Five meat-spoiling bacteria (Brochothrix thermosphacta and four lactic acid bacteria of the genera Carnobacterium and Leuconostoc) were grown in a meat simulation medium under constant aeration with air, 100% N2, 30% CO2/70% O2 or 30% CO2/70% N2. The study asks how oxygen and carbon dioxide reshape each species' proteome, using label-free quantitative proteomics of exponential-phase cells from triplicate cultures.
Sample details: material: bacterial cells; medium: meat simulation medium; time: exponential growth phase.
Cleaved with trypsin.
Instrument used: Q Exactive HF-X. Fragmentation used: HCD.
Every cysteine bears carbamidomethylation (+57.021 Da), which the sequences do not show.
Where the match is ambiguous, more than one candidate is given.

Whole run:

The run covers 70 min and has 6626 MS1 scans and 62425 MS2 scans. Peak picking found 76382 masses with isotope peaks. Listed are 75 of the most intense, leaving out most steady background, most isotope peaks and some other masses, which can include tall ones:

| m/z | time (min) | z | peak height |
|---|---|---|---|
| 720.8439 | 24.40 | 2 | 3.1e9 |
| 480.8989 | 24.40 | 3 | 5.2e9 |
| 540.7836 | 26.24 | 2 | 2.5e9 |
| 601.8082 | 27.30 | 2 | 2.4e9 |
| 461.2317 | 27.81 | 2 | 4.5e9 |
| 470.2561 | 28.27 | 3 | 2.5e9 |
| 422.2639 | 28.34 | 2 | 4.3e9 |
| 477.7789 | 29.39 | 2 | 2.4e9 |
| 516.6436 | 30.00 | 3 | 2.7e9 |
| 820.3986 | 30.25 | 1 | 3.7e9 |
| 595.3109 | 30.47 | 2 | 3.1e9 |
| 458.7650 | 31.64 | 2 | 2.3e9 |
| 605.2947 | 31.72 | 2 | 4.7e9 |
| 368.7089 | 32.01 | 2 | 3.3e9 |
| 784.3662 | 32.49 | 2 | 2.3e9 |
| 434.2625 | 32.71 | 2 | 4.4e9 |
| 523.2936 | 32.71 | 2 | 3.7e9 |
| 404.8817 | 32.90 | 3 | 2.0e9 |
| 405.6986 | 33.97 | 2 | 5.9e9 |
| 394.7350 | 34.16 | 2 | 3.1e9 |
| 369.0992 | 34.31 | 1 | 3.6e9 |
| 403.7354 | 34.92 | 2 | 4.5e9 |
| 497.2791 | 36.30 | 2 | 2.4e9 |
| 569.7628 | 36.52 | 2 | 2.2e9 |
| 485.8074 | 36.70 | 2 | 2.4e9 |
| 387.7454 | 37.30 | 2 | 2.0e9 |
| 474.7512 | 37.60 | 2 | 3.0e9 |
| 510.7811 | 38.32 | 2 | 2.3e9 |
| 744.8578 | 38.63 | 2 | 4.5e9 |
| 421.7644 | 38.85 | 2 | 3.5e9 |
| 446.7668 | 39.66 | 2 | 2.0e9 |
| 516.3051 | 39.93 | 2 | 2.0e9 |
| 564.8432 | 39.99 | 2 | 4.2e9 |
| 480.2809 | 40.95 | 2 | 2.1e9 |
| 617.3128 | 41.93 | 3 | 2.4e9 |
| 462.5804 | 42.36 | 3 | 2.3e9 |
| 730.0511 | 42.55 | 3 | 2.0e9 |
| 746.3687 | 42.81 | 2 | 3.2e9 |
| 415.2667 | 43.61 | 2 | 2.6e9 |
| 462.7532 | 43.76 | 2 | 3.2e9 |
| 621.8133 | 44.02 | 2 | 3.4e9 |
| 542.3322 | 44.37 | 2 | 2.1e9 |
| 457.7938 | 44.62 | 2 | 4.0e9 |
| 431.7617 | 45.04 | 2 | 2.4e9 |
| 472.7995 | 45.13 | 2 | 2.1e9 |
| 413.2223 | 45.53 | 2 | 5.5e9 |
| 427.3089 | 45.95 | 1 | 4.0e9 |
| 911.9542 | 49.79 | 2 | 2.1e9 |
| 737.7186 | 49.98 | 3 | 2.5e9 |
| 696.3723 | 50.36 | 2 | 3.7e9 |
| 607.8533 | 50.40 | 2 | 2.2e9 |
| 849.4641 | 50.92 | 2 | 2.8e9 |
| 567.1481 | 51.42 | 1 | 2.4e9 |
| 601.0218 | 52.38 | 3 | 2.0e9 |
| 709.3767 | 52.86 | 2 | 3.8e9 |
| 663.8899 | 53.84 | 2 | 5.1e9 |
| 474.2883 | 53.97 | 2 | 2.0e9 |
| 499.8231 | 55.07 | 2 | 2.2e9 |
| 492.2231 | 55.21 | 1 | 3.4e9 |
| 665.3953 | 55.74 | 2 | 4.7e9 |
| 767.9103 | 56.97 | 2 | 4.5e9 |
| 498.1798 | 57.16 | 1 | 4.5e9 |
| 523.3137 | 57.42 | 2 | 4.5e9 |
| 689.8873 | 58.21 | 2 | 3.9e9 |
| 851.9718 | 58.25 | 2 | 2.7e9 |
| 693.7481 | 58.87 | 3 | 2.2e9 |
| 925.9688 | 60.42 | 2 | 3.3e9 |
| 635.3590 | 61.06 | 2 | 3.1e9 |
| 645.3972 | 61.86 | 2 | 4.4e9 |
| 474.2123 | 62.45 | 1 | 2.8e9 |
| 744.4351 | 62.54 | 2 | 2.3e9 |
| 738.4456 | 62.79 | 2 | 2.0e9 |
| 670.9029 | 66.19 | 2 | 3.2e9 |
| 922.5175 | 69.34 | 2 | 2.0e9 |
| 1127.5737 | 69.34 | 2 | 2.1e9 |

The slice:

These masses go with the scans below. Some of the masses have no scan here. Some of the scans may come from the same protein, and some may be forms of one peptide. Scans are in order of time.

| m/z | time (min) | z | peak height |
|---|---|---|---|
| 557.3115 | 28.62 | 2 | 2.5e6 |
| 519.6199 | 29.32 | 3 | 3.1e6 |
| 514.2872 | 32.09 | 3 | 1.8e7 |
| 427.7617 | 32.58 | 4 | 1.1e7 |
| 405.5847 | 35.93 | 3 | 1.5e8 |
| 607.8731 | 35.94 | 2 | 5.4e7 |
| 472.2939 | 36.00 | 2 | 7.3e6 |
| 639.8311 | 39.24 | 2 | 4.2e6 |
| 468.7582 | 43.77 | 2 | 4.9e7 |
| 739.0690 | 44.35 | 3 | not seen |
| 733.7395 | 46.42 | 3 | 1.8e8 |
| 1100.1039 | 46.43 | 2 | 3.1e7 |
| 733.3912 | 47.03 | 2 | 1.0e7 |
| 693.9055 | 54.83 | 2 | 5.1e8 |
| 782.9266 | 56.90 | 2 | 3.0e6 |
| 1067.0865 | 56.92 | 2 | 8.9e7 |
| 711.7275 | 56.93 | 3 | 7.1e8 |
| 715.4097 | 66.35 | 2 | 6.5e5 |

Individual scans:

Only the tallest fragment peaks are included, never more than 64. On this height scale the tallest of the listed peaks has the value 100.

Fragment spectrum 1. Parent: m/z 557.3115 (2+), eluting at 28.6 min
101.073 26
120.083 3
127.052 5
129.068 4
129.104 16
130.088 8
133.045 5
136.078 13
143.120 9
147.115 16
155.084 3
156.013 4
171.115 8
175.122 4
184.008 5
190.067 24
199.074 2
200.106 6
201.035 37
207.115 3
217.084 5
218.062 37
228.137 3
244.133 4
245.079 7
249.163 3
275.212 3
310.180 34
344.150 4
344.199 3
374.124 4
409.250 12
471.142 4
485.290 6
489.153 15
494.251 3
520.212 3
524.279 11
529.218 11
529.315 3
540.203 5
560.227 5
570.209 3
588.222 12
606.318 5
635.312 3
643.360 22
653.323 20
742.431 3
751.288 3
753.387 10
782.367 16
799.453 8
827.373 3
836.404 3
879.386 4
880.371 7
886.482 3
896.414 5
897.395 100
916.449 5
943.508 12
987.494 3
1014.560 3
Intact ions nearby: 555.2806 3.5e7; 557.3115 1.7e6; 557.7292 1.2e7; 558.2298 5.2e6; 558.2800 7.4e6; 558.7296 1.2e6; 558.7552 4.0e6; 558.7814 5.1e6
Peak annotations:
175.122	y(1) +R
485.290	y(5)
643.360	y(7) +SA
742.431	y(8) +V
799.453	y(9) +G
886.482	y(10) +S
943.508	y(11) +G
171.115	b(2) +VA
228.137	b(3) +G
143.120	a(2)
Candidate: VAGSGVSAGGPVR (prob. 90%)

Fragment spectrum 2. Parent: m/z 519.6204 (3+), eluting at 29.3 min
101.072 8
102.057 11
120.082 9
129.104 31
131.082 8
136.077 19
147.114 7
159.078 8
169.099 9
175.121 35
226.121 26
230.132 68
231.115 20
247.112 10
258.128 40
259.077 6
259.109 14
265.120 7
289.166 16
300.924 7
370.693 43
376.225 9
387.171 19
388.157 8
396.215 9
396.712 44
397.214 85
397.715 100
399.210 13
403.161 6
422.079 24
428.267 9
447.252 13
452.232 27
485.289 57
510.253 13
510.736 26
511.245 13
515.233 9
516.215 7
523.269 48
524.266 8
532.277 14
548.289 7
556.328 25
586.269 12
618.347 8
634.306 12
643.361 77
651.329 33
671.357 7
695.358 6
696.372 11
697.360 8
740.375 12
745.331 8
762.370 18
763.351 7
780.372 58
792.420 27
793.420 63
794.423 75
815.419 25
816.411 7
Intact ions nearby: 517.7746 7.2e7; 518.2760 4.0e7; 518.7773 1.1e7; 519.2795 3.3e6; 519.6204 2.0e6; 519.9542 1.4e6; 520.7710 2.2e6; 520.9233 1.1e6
Relative to scan 1, this peptide measures about 443.23 Da heavier. Recurring here: scan 1's y(1), y(5) and y(7). Shifted by that mass: that scan's b(3) to 671.357 (b(7) here).
Peak annotations:
175.121	y(1) +R
428.267	y(4) +GPV
485.289	y(5) +G
556.328	y(6) +A
643.361	y(7) +S
671.357	b(7)
815.419	b(9) +SG
258.128	b(2)-H2O
370.693	b(8)-H2O++
399.210	b(9)-H2O++
Candidate: M(ox)KPAVAGSGVSAGGPVR (prob. 90%)

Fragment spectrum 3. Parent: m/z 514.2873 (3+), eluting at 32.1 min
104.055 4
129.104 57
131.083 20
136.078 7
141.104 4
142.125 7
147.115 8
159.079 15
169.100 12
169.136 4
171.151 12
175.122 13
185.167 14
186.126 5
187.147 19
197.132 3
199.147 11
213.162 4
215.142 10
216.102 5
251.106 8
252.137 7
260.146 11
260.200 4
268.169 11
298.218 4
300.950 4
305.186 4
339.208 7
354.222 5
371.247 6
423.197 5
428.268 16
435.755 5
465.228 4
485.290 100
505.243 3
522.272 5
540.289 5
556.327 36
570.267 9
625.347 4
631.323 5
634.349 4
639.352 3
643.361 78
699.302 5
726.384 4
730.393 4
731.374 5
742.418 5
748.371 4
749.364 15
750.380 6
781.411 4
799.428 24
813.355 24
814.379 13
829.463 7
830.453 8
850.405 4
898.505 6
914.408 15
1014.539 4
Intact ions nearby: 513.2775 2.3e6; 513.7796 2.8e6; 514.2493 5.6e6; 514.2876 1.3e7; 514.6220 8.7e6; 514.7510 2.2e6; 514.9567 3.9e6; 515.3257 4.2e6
Against scan 2, the neutral mass is about 16.00 Da lighter. The peaks in common include that scan's y(1), y(4), y(5), y(6) and y(7). Shifted by that mass: that scan's b(9) to 799.428.
Peak annotations:
175.122	y(1) +R
371.247	y(3) +PV
186.126	y(3)++
428.268	y(4) +G
485.290	y(5) +G
556.327	y(6) +A
643.361	y(7) +S
1014.539	y(12)
260.146	b(2) +MK
799.428	b(9)
354.222	y(3)-NH3
625.347	y(7)-H2O
781.411	b(9)-H2O
131.083	internal-SA-CO
141.104	internal-PA-CO
159.079	internal-SA
169.100	internal-PA
169.136	internal-PV-CO
197.132	internal-PV
216.102	internal-AGS
268.169	internal-PAV
339.208	internal-PAVA
104.055	imm. M
Candidate: MKPAVAGSGVSAGGPVR (prob. 98%)

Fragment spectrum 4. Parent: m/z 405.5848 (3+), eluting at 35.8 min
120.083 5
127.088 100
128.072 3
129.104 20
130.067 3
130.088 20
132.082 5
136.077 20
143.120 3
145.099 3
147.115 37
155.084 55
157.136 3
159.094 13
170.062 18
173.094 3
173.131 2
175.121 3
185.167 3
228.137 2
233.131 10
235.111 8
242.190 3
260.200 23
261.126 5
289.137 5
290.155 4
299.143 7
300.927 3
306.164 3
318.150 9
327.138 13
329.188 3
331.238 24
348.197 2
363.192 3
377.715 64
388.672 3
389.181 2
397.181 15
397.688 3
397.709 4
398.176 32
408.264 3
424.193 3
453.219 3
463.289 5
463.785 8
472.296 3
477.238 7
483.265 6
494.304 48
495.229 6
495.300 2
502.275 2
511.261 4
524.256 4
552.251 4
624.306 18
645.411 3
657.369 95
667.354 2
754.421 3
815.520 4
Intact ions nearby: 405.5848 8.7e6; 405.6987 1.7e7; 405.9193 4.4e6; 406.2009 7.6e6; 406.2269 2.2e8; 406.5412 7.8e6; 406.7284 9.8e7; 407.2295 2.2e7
Peak annotations:
175.121	y(1) +R
645.411	y(5)
815.520	y(7) +GL
408.264	y(7)++
472.296	y(8)++ +Q
173.094	b(2) +AT
463.289	y(8)-H2O++
463.785	y(8)-NH3++
155.084	b(2)-H2O
145.099	a(2)
Candidate: ATVQGLTQLKR (prob. 90%)
Looks chimeric with: GPYYAIK/2 at m/z 406.23, with y(1) 147.115, y(2) 260.200, b(3) 318.150, y(3) 331.238, y(4) 494.304, b(5) 552.251, y(5) 657.369, y(6) 754.421

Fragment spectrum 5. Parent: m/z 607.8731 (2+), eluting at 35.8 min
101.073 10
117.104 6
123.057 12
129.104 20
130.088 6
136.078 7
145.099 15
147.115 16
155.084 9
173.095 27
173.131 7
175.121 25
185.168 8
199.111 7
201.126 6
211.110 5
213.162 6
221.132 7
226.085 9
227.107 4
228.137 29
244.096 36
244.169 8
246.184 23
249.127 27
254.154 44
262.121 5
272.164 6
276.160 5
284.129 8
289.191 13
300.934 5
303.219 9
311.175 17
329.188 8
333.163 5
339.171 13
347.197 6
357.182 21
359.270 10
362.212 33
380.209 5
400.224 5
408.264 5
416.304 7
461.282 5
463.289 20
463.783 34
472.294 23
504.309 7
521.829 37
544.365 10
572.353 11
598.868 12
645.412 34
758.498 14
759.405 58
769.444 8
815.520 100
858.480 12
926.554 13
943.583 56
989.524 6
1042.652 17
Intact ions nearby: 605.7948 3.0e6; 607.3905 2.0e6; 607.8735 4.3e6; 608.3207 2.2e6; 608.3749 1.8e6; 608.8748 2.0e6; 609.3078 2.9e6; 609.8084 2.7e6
The same neutral mass as scan 4, at another charge and at about the same time. The peaks in common include that scan's b(2), y(1), y(5), y(7), y(7)++ and y(8)++.
Peak annotations:
175.121	y(1) +R
303.219	y(2) +K
416.304	y(3) +L
544.365	y(4) +Q
645.412	y(5) +T
758.498	y(6) +L
815.520	y(7) +G
408.264	y(7)++
943.583	y(8) +Q
472.294	y(8)++
1042.652	y(9) +V
521.829	y(9)++
572.353	y(10)++ +T
173.095	b(2) +AT
272.164	b(3) +V
400.224	b(4) +Q
926.554	y(8)-NH3
463.289	y(8)-H2O++
463.783	y(8)-NH3++
155.084	b(2)-H2O
254.154	b(3)-H2O
145.099	a(2)
244.169	a(3)
598.868	precursor-H2O++
173.131	internal-TV-CO
201.126	internal-TV
228.137	internal-VQ
311.175	internal-TVQ-H2O
329.188	internal-TVQ
101.073	imm. Q
Candidate: ATVQGLTQLKR (prob. 99%)

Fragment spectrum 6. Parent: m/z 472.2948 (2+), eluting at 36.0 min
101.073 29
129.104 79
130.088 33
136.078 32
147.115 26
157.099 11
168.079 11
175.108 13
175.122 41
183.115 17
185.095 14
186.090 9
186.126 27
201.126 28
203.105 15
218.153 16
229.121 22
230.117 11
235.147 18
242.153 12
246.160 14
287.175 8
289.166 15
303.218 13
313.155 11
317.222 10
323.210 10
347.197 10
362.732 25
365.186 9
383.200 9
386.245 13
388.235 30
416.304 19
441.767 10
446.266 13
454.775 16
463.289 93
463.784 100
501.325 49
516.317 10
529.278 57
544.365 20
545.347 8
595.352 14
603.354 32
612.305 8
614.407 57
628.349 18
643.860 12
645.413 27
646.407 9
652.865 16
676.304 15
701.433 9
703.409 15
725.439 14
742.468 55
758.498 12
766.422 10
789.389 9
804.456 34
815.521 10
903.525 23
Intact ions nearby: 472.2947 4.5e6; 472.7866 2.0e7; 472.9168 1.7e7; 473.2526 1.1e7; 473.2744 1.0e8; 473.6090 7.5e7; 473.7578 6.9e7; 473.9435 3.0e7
Against scan 5, this peptide measures about 271.16 Da lighter. Shared peaks include that scan's y(1), y(2), y(3), y(4), y(5), y(6) and y(7).
Peak annotations:
175.122	y(1) +R
303.218	y(2) +K
416.304	y(3) +L
544.365	y(4) +Q
645.413	y(5) +T
323.210	y(5)++
758.498	y(6) +L
815.521	y(7) +G
186.090	b(2) +QG
168.079	b(2)-H2O
383.200	b(4)-NH3
101.073	a(1)
463.289	precursor-H2O++
463.784	precursor-NH3++
Candidate: QGLTQLKR (prob. 99%)

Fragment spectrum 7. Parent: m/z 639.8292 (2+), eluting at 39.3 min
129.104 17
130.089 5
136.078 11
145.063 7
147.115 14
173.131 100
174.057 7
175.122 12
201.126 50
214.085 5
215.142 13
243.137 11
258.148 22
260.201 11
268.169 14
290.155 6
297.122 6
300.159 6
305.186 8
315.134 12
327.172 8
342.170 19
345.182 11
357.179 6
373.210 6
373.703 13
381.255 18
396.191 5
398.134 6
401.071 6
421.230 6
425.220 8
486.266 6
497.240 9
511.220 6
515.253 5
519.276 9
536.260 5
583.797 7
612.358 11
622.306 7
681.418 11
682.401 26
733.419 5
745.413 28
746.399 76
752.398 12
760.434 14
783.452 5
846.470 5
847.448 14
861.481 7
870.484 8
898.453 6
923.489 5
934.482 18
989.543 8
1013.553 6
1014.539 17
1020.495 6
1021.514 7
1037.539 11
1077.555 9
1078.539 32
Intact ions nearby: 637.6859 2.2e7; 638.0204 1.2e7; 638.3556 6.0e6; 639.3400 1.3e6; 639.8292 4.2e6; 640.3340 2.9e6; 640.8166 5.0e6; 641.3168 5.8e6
Peak annotations:
175.122	y(1) +R
421.230	y(3) +M(ox)V
536.260	y(4) +N(deam)
746.399	y(6) +PI
373.703	y(6)++
847.448	y(7) +T
934.482	y(8) +S
1021.514	y(9) +S
1078.539	y(10) +G
201.126	b(2) +SL
258.148	b(3) +G
345.182	b(4) +S
682.401	y(6)-CH4SO
783.452	y(7)-CH4SO
870.484	y(8)-CH4SO
1014.539	y(10)-CH4SO
327.172	b(4)-H2O
515.253	b(6)-H2O
173.131	a(2)
145.063	internal-GS
Candidate: SLGSSTPIN(deam)M(ox)VR (prob. 98%)

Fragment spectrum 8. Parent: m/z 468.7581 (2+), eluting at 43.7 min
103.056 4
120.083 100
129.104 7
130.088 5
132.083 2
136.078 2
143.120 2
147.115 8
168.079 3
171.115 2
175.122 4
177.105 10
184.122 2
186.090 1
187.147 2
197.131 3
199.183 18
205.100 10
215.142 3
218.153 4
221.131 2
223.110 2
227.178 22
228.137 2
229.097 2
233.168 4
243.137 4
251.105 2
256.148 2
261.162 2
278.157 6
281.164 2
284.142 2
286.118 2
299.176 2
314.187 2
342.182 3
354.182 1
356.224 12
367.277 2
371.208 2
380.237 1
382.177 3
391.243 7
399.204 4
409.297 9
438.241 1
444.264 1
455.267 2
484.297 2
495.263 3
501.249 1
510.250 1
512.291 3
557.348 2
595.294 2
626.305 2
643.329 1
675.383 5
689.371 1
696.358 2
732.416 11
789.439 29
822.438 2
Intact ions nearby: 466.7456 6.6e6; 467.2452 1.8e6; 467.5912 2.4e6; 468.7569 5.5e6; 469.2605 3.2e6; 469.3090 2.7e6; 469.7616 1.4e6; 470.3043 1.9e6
Peak annotations:
147.115	y(1) +K
278.157	y(2) +M
391.243	y(3) +L
732.416	y(7)
789.439	y(8) +G
205.100	b(2) +FG
129.104	y(1)-H2O
130.088	y(1)-NH3
177.105	a(2)
199.183	internal-IL-CO
227.178	internal-IL
228.137	internal-NI
229.097	internal-GGN
286.118	internal-GGGN
342.182	internal-GGNI
120.083	imm. F
Candidate: FGGGNILMK (prob. 99%)

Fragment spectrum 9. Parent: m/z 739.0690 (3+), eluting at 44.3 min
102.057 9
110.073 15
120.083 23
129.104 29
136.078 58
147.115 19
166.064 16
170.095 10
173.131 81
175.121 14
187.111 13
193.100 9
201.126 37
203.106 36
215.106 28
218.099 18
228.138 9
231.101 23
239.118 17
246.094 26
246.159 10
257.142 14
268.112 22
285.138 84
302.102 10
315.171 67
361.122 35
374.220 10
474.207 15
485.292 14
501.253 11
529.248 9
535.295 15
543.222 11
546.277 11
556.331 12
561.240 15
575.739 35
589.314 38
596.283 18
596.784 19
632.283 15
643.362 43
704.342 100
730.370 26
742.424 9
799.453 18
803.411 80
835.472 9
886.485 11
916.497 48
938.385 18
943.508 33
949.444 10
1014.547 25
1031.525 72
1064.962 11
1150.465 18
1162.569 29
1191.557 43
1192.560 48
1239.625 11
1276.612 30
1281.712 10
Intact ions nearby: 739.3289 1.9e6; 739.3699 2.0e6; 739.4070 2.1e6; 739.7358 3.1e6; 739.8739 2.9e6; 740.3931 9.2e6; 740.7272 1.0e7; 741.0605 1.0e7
Relative to scan 2, this peptide measures about 658.35 Da heavier. Recurring here: scan 2's y(1), y(5), y(6) and y(7).
Peak annotations:
175.121	y(1) +R
485.292	y(5)
556.331	y(6) +A
643.362	y(7) +S
742.424	y(8) +V
799.453	y(9) +G
886.485	y(10) +S
943.508	y(11) +G
1014.547	y(12) +A
1281.712	y(15) +PAV
835.472	y(18)++ +LM(ox)K
546.277	b(6)
529.248	b(6)-NH3
120.083	imm. F
Candidate: FGGGNILM(ox)KPAVAGSGVSAGGPVR (prob. 99%)
Looks chimeric with: SINMDLVDSQQAR/2 at m/z 738.87, with b(2) 201.126, y(2) 246.159, b(3) 315.171, y(3) 374.220, b(5) 561.240, y(5) 589.314, y(6) 704.342, y(7) 803.411, y(8) 916.497, y(9) 1031.525, y(10) 1162.569, y(11) 1276.612

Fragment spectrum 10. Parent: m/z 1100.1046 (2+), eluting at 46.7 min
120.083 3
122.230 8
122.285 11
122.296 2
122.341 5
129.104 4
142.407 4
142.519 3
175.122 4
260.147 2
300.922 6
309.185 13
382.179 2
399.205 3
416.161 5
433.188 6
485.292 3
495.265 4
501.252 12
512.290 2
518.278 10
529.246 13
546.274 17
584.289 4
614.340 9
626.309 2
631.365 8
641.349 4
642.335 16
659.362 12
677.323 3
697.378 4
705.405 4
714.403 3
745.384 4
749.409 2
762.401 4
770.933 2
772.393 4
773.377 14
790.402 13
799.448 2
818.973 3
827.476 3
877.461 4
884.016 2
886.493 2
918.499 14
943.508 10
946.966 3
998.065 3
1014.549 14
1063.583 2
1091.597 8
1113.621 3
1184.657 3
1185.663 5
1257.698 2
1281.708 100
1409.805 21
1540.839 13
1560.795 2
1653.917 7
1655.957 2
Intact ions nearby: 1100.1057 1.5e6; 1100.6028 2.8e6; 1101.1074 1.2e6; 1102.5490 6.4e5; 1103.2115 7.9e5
Against scan 9, the neutral mass is about 15.99 Da lighter. Shared peaks include that scan's b(6), y(1), y(5), y(9), y(10), y(11), y(12) and y(15). Moved by the same mass, divided by the ion's charge: scan 9's y(18)++ to 827.476.
Peak annotations:
175.122	y(1) +R
485.292	y(5)
799.448	y(9)
886.493	y(10) +S
943.508	y(11) +G
1014.549	y(12) +A
1113.621	y(13) +V
1184.657	y(14) +A
1281.708	y(15) +P
641.349	y(15)++
1409.805	y(16) +K
705.405	y(16)++
1540.839	y(17) +M
770.933	y(17)++
1653.917	y(18) +L
827.476	y(18)++
884.016	y(19)++ +I
998.065	y(22)++ +GGN
433.188	b(5)
546.274	b(6) +I
659.362	b(7) +L
790.402	b(8) +M
918.499	b(9) +K
1185.663	b(12) +PAV
762.401	y(17)-NH3++
416.161	b(5)-NH3
529.246	b(6)-NH3
642.335	b(7)-NH3
772.393	b(8)-H2O
773.377	b(8)-NH3
877.461	b(20)-H2O++
518.278	a(6)
631.365	a(7)
1091.597	precursor-NH3++
260.147	internal-MK
120.083	imm. F
Candidate: FGGGNILMKPAVAGSGVSAGGPVR (prob. 99%)

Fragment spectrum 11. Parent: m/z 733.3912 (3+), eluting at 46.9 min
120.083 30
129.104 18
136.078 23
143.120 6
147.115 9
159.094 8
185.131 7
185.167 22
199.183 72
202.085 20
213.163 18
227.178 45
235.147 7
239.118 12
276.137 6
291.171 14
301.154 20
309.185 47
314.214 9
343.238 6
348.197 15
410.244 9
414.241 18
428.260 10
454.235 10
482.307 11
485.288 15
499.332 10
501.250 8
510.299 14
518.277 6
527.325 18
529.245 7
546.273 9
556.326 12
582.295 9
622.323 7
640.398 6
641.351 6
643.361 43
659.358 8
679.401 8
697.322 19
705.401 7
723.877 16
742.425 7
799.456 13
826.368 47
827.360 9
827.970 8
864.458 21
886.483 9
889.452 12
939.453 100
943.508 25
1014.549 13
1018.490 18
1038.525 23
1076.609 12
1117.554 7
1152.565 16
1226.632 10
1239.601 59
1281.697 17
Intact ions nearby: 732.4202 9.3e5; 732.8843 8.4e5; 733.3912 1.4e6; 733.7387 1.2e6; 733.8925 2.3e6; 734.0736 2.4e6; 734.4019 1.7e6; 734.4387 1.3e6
Peak annotations:
428.260	y(4)
485.288	y(5) +G
556.326	y(6) +A
643.361	y(7) +S
742.425	y(8) +V
799.456	y(9) +G
886.483	y(10) +S
943.508	y(11) +G
1014.549	y(12) +A
1281.697	y(15) +PAV
641.351	y(15)++
705.401	y(16)++ +K
529.245	b(6)
501.250	a(6)
120.083	imm. F
Candidate: FGGGN(-nh3)ILM(ox)KPAVAGSGVSAGGPVR (prob. 35%)

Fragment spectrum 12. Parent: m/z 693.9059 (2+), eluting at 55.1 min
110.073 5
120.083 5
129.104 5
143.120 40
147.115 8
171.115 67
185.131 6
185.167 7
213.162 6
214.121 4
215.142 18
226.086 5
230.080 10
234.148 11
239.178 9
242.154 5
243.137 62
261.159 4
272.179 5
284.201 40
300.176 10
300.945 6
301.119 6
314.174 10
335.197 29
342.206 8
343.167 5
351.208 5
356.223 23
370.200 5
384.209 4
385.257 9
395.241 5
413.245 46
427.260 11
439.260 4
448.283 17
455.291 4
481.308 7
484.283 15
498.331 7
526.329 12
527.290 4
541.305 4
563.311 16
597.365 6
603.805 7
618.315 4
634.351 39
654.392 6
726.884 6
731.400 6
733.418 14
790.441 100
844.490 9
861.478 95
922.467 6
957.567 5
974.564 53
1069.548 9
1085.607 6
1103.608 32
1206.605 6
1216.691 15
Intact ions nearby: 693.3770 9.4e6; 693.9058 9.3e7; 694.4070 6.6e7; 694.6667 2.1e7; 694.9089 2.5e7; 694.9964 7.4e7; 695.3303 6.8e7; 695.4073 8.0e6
Peak annotations:
147.115	y(1) +K
234.148	y(2) +S
335.197	y(3) +T
448.283	y(4) +I
563.311	y(5) +D
634.351	y(6) +A
733.418	y(7) +V
790.441	y(8) +G
861.478	y(9) +A
974.564	y(10) +L
1103.608	y(11) +E
1216.691	y(12) +L
171.115	b(2) +AV
284.201	b(3) +L
413.245	b(4) +E
526.329	b(5) +L
597.365	b(6) +A
654.392	b(7) +G
129.104	y(1)-H2O
1085.607	y(11)-H2O
143.120	a(2)
498.331	a(5)
185.131	internal-LA
185.167	internal-VL-CO
213.162	internal-VL
215.142	internal-IT
242.154	internal-LAG
243.137	internal-LE
314.174	internal-ELA
342.206	internal-VLE
343.167	internal-GVAD
356.223	internal-LEL
427.260	internal-LELA
455.291	internal-VLEL
Candidate: AVLELAGVADITSK (prob. 99%)
Looks chimeric with: ENGDDVFVHFSAIQGDGFK/3 at m/z 694.67, with b(3) 301.119, y(3) 351.208, y(10) 1069.548, y(11) 1206.605

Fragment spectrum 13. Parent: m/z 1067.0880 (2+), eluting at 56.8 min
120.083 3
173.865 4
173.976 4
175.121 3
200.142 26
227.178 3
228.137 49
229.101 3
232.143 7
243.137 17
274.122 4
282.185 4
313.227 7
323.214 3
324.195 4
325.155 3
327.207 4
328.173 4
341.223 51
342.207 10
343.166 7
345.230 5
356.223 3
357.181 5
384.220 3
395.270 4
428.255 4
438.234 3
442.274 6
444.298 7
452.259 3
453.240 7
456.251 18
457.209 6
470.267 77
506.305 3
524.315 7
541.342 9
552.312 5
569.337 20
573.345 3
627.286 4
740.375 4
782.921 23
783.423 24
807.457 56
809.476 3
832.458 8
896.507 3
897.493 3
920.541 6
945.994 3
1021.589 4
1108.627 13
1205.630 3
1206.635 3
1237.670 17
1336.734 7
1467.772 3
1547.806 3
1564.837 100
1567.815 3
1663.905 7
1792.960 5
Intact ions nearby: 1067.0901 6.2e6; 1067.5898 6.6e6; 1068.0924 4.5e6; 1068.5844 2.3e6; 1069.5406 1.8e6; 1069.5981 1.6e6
Peak annotations:
175.121	y(1) +R
232.143	y(2) +G
345.230	y(3) +I
444.298	y(4) +V
573.345	y(5) +E
807.457	y(7) +PH
920.541	y(8) +I
1021.589	y(9) +T
1108.627	y(10) +S
1237.670	y(11) +E
1336.734	y(12) +V
1467.772	y(13) +M
1564.837	y(14) +P
782.921	y(14)++
1663.905	y(15) +V
832.458	y(15)++
1792.960	y(16) +E
228.137	b(2) +NL
341.223	b(3) +I
470.267	b(4) +E
569.337	b(5) +V
896.507	b(8) +PMV
1547.806	y(14)-NH3
323.214	b(3)-H2O
324.195	b(3)-NH3
452.259	b(4)-H2O
453.240	b(4)-NH3
552.312	b(5)-NH3
200.142	a(2)
313.227	a(3)
442.274	a(4)
541.342	a(5)
227.178	internal-LI
229.101	internal-PM
243.137	internal-IE
328.173	internal-VPM
342.207	internal-IEV
356.223	internal-LIE
783.423	y(14)++ M+1
Candidate: NLIEVPMVESTIPHEVIGR (prob. 99%)

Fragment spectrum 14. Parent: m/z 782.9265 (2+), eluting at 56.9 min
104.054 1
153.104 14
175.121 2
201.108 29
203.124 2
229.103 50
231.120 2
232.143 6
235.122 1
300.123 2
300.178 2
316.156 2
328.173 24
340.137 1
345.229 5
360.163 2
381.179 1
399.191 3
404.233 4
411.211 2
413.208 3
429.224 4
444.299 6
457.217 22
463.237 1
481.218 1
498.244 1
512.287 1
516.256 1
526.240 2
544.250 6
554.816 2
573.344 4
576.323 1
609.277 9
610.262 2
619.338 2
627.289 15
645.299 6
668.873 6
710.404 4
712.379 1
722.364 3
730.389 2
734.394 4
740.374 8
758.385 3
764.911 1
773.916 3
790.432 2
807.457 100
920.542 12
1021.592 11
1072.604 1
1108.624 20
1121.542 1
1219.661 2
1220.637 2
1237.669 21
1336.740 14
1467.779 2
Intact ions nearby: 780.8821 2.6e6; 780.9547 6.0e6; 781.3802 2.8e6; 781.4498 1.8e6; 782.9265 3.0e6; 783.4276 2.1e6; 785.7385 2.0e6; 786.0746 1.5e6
Relative to scan 13, the neutral mass is about 568.32 Da lighter. The two peak together, so the shorter may have broken off the longer in the ion source. Shared peaks include scan 13's y(5), y(7), y(8), y(9), y(10), y(11), y(12) and y(13).
Peak annotations:
175.121	y(1) +R
232.143	y(2) +G
345.229	y(3) +I
444.299	y(4) +V
573.344	y(5) +E
710.404	y(6) +H
807.457	y(7) +P
404.233	y(7)++
920.542	y(8) +I
1021.592	y(9) +T
1108.624	y(10) +S
554.816	y(10)++
1237.669	y(11) +E
619.338	y(11)++
1336.740	y(12) +V
668.873	y(12)++
1467.779	y(13) +M
734.394	y(13)++
229.103	b(2) +PM
328.173	b(3) +V
457.217	b(4) +E
544.250	b(5) +S
645.299	b(6) +T
758.385	b(7) +I
1121.542	b(10) +PHE
790.432	y(7)-NH3
1219.661	y(11)-H2O
1220.637	y(11)-NH3
526.240	b(5)-H2O
627.289	b(6)-H2O
740.374	b(7)-H2O
201.108	a(2)
300.178	a(3)
429.224	a(4)
516.256	a(5)
730.389	a(7)
773.916	precursor-H2O++
203.124	internal-MV-CO
231.120	internal-MV
235.122	internal-PH
316.156	internal-VES
360.163	internal-MVE
463.237	internal-PHEV
576.323	internal-PHEVI
104.054	imm. M
Candidate: PMVESTIPHEVIGR (prob. 99%)

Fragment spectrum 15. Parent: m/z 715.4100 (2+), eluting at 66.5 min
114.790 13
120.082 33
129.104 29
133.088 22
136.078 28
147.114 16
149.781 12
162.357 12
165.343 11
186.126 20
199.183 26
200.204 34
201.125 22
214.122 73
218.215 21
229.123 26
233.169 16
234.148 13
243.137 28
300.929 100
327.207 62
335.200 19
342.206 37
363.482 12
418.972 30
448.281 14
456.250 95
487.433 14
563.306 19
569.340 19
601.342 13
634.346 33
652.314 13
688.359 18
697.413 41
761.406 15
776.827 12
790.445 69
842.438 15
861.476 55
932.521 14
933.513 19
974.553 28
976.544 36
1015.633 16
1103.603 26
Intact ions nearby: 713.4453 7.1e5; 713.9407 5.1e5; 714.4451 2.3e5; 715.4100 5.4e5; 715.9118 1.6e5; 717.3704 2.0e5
Compared with scan 12, this peptide measures about 43.01 Da heavier. The peaks in common include scan 12's y(3), y(4), y(5), y(6), y(8), y(9), y(10) and y(11). Shifted by that mass: scan 12's b(2) to 214.122, b(3) to 327.207, b(4) to 456.250, b(5) to 569.340.
Peak annotations:
147.114	y(1) +K
234.148	y(2) +S
335.200	y(3) +T
448.281	y(4) +I
563.306	y(5) +D
634.346	y(6) +A
790.445	y(8) +GV
861.476	y(9) +A
974.553	y(10) +L
1103.603	y(11) +E
214.122	b(2) +(carb)-AV
327.207	b(3) +L
456.250	b(4) +E
569.340	b(5) +L
129.104	y(1)-H2O
186.126	a(2)
201.125	internal-DI-CO
229.123	internal-DI
243.137	internal-LE
342.206	internal-VLE
Candidate: (carb)-AVLELAGVADITSK (prob. 90%)

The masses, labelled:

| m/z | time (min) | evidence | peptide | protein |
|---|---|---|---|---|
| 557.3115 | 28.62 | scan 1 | VAGSGVSAGGPVR | rpsE |
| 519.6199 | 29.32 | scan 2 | M(ox)KPAVAGSGVSAGGPVR | rpsE |
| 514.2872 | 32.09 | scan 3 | MKPAVAGSGVSAGGPVR | rpsE |
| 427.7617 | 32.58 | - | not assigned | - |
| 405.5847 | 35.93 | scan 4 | ATVQGLTQLKR | rpsE |
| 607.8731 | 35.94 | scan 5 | ATVQGLTQLKR | rpsE |
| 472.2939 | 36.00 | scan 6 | QGLTQLKR | rpsE |
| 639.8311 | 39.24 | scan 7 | SLGSSTPIN(deam)M(ox)VR | rpsE |
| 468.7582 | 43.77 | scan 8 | FGGGNILMK | rpsE |
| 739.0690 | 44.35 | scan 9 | FGGGNILM(ox)KPAVAGSGVSAGGPVR | rpsE |
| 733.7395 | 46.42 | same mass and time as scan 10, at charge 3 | FGGGNILMKPAVAGSGVSAGGPVR | rpsE |
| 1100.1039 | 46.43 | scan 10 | FGGGNILMKPAVAGSGVSAGGPVR | rpsE |
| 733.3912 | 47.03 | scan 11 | FGGGN(-nh3)ILM(ox)KPAVAGSGVSAGGPVR (only a guess) | rpsE, if the peptide is right |
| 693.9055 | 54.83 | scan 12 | AVLELAGVADITSK | rpsE |
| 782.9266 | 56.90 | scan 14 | PMVESTIPHEVIGR | rpsE |
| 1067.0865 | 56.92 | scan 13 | NLIEVPMVESTIPHEVIGR | rpsE |
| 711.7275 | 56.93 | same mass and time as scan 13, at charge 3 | NLIEVPMVESTIPHEVIGR | rpsE |
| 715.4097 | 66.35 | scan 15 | (carb)-AVLELAGVADITSK | rpsE |

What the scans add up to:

- Scans 1, 2, 3, 4, 5, 6, 7, 8, 9, 10, 12, 13, 14 and 15: 10 peptides of Small ribosomal subunit protein uS5 (rpsE, A0AAW9JV27). These scans cover residues 70-149 of its 166 residues. Scan 11 may belong here too.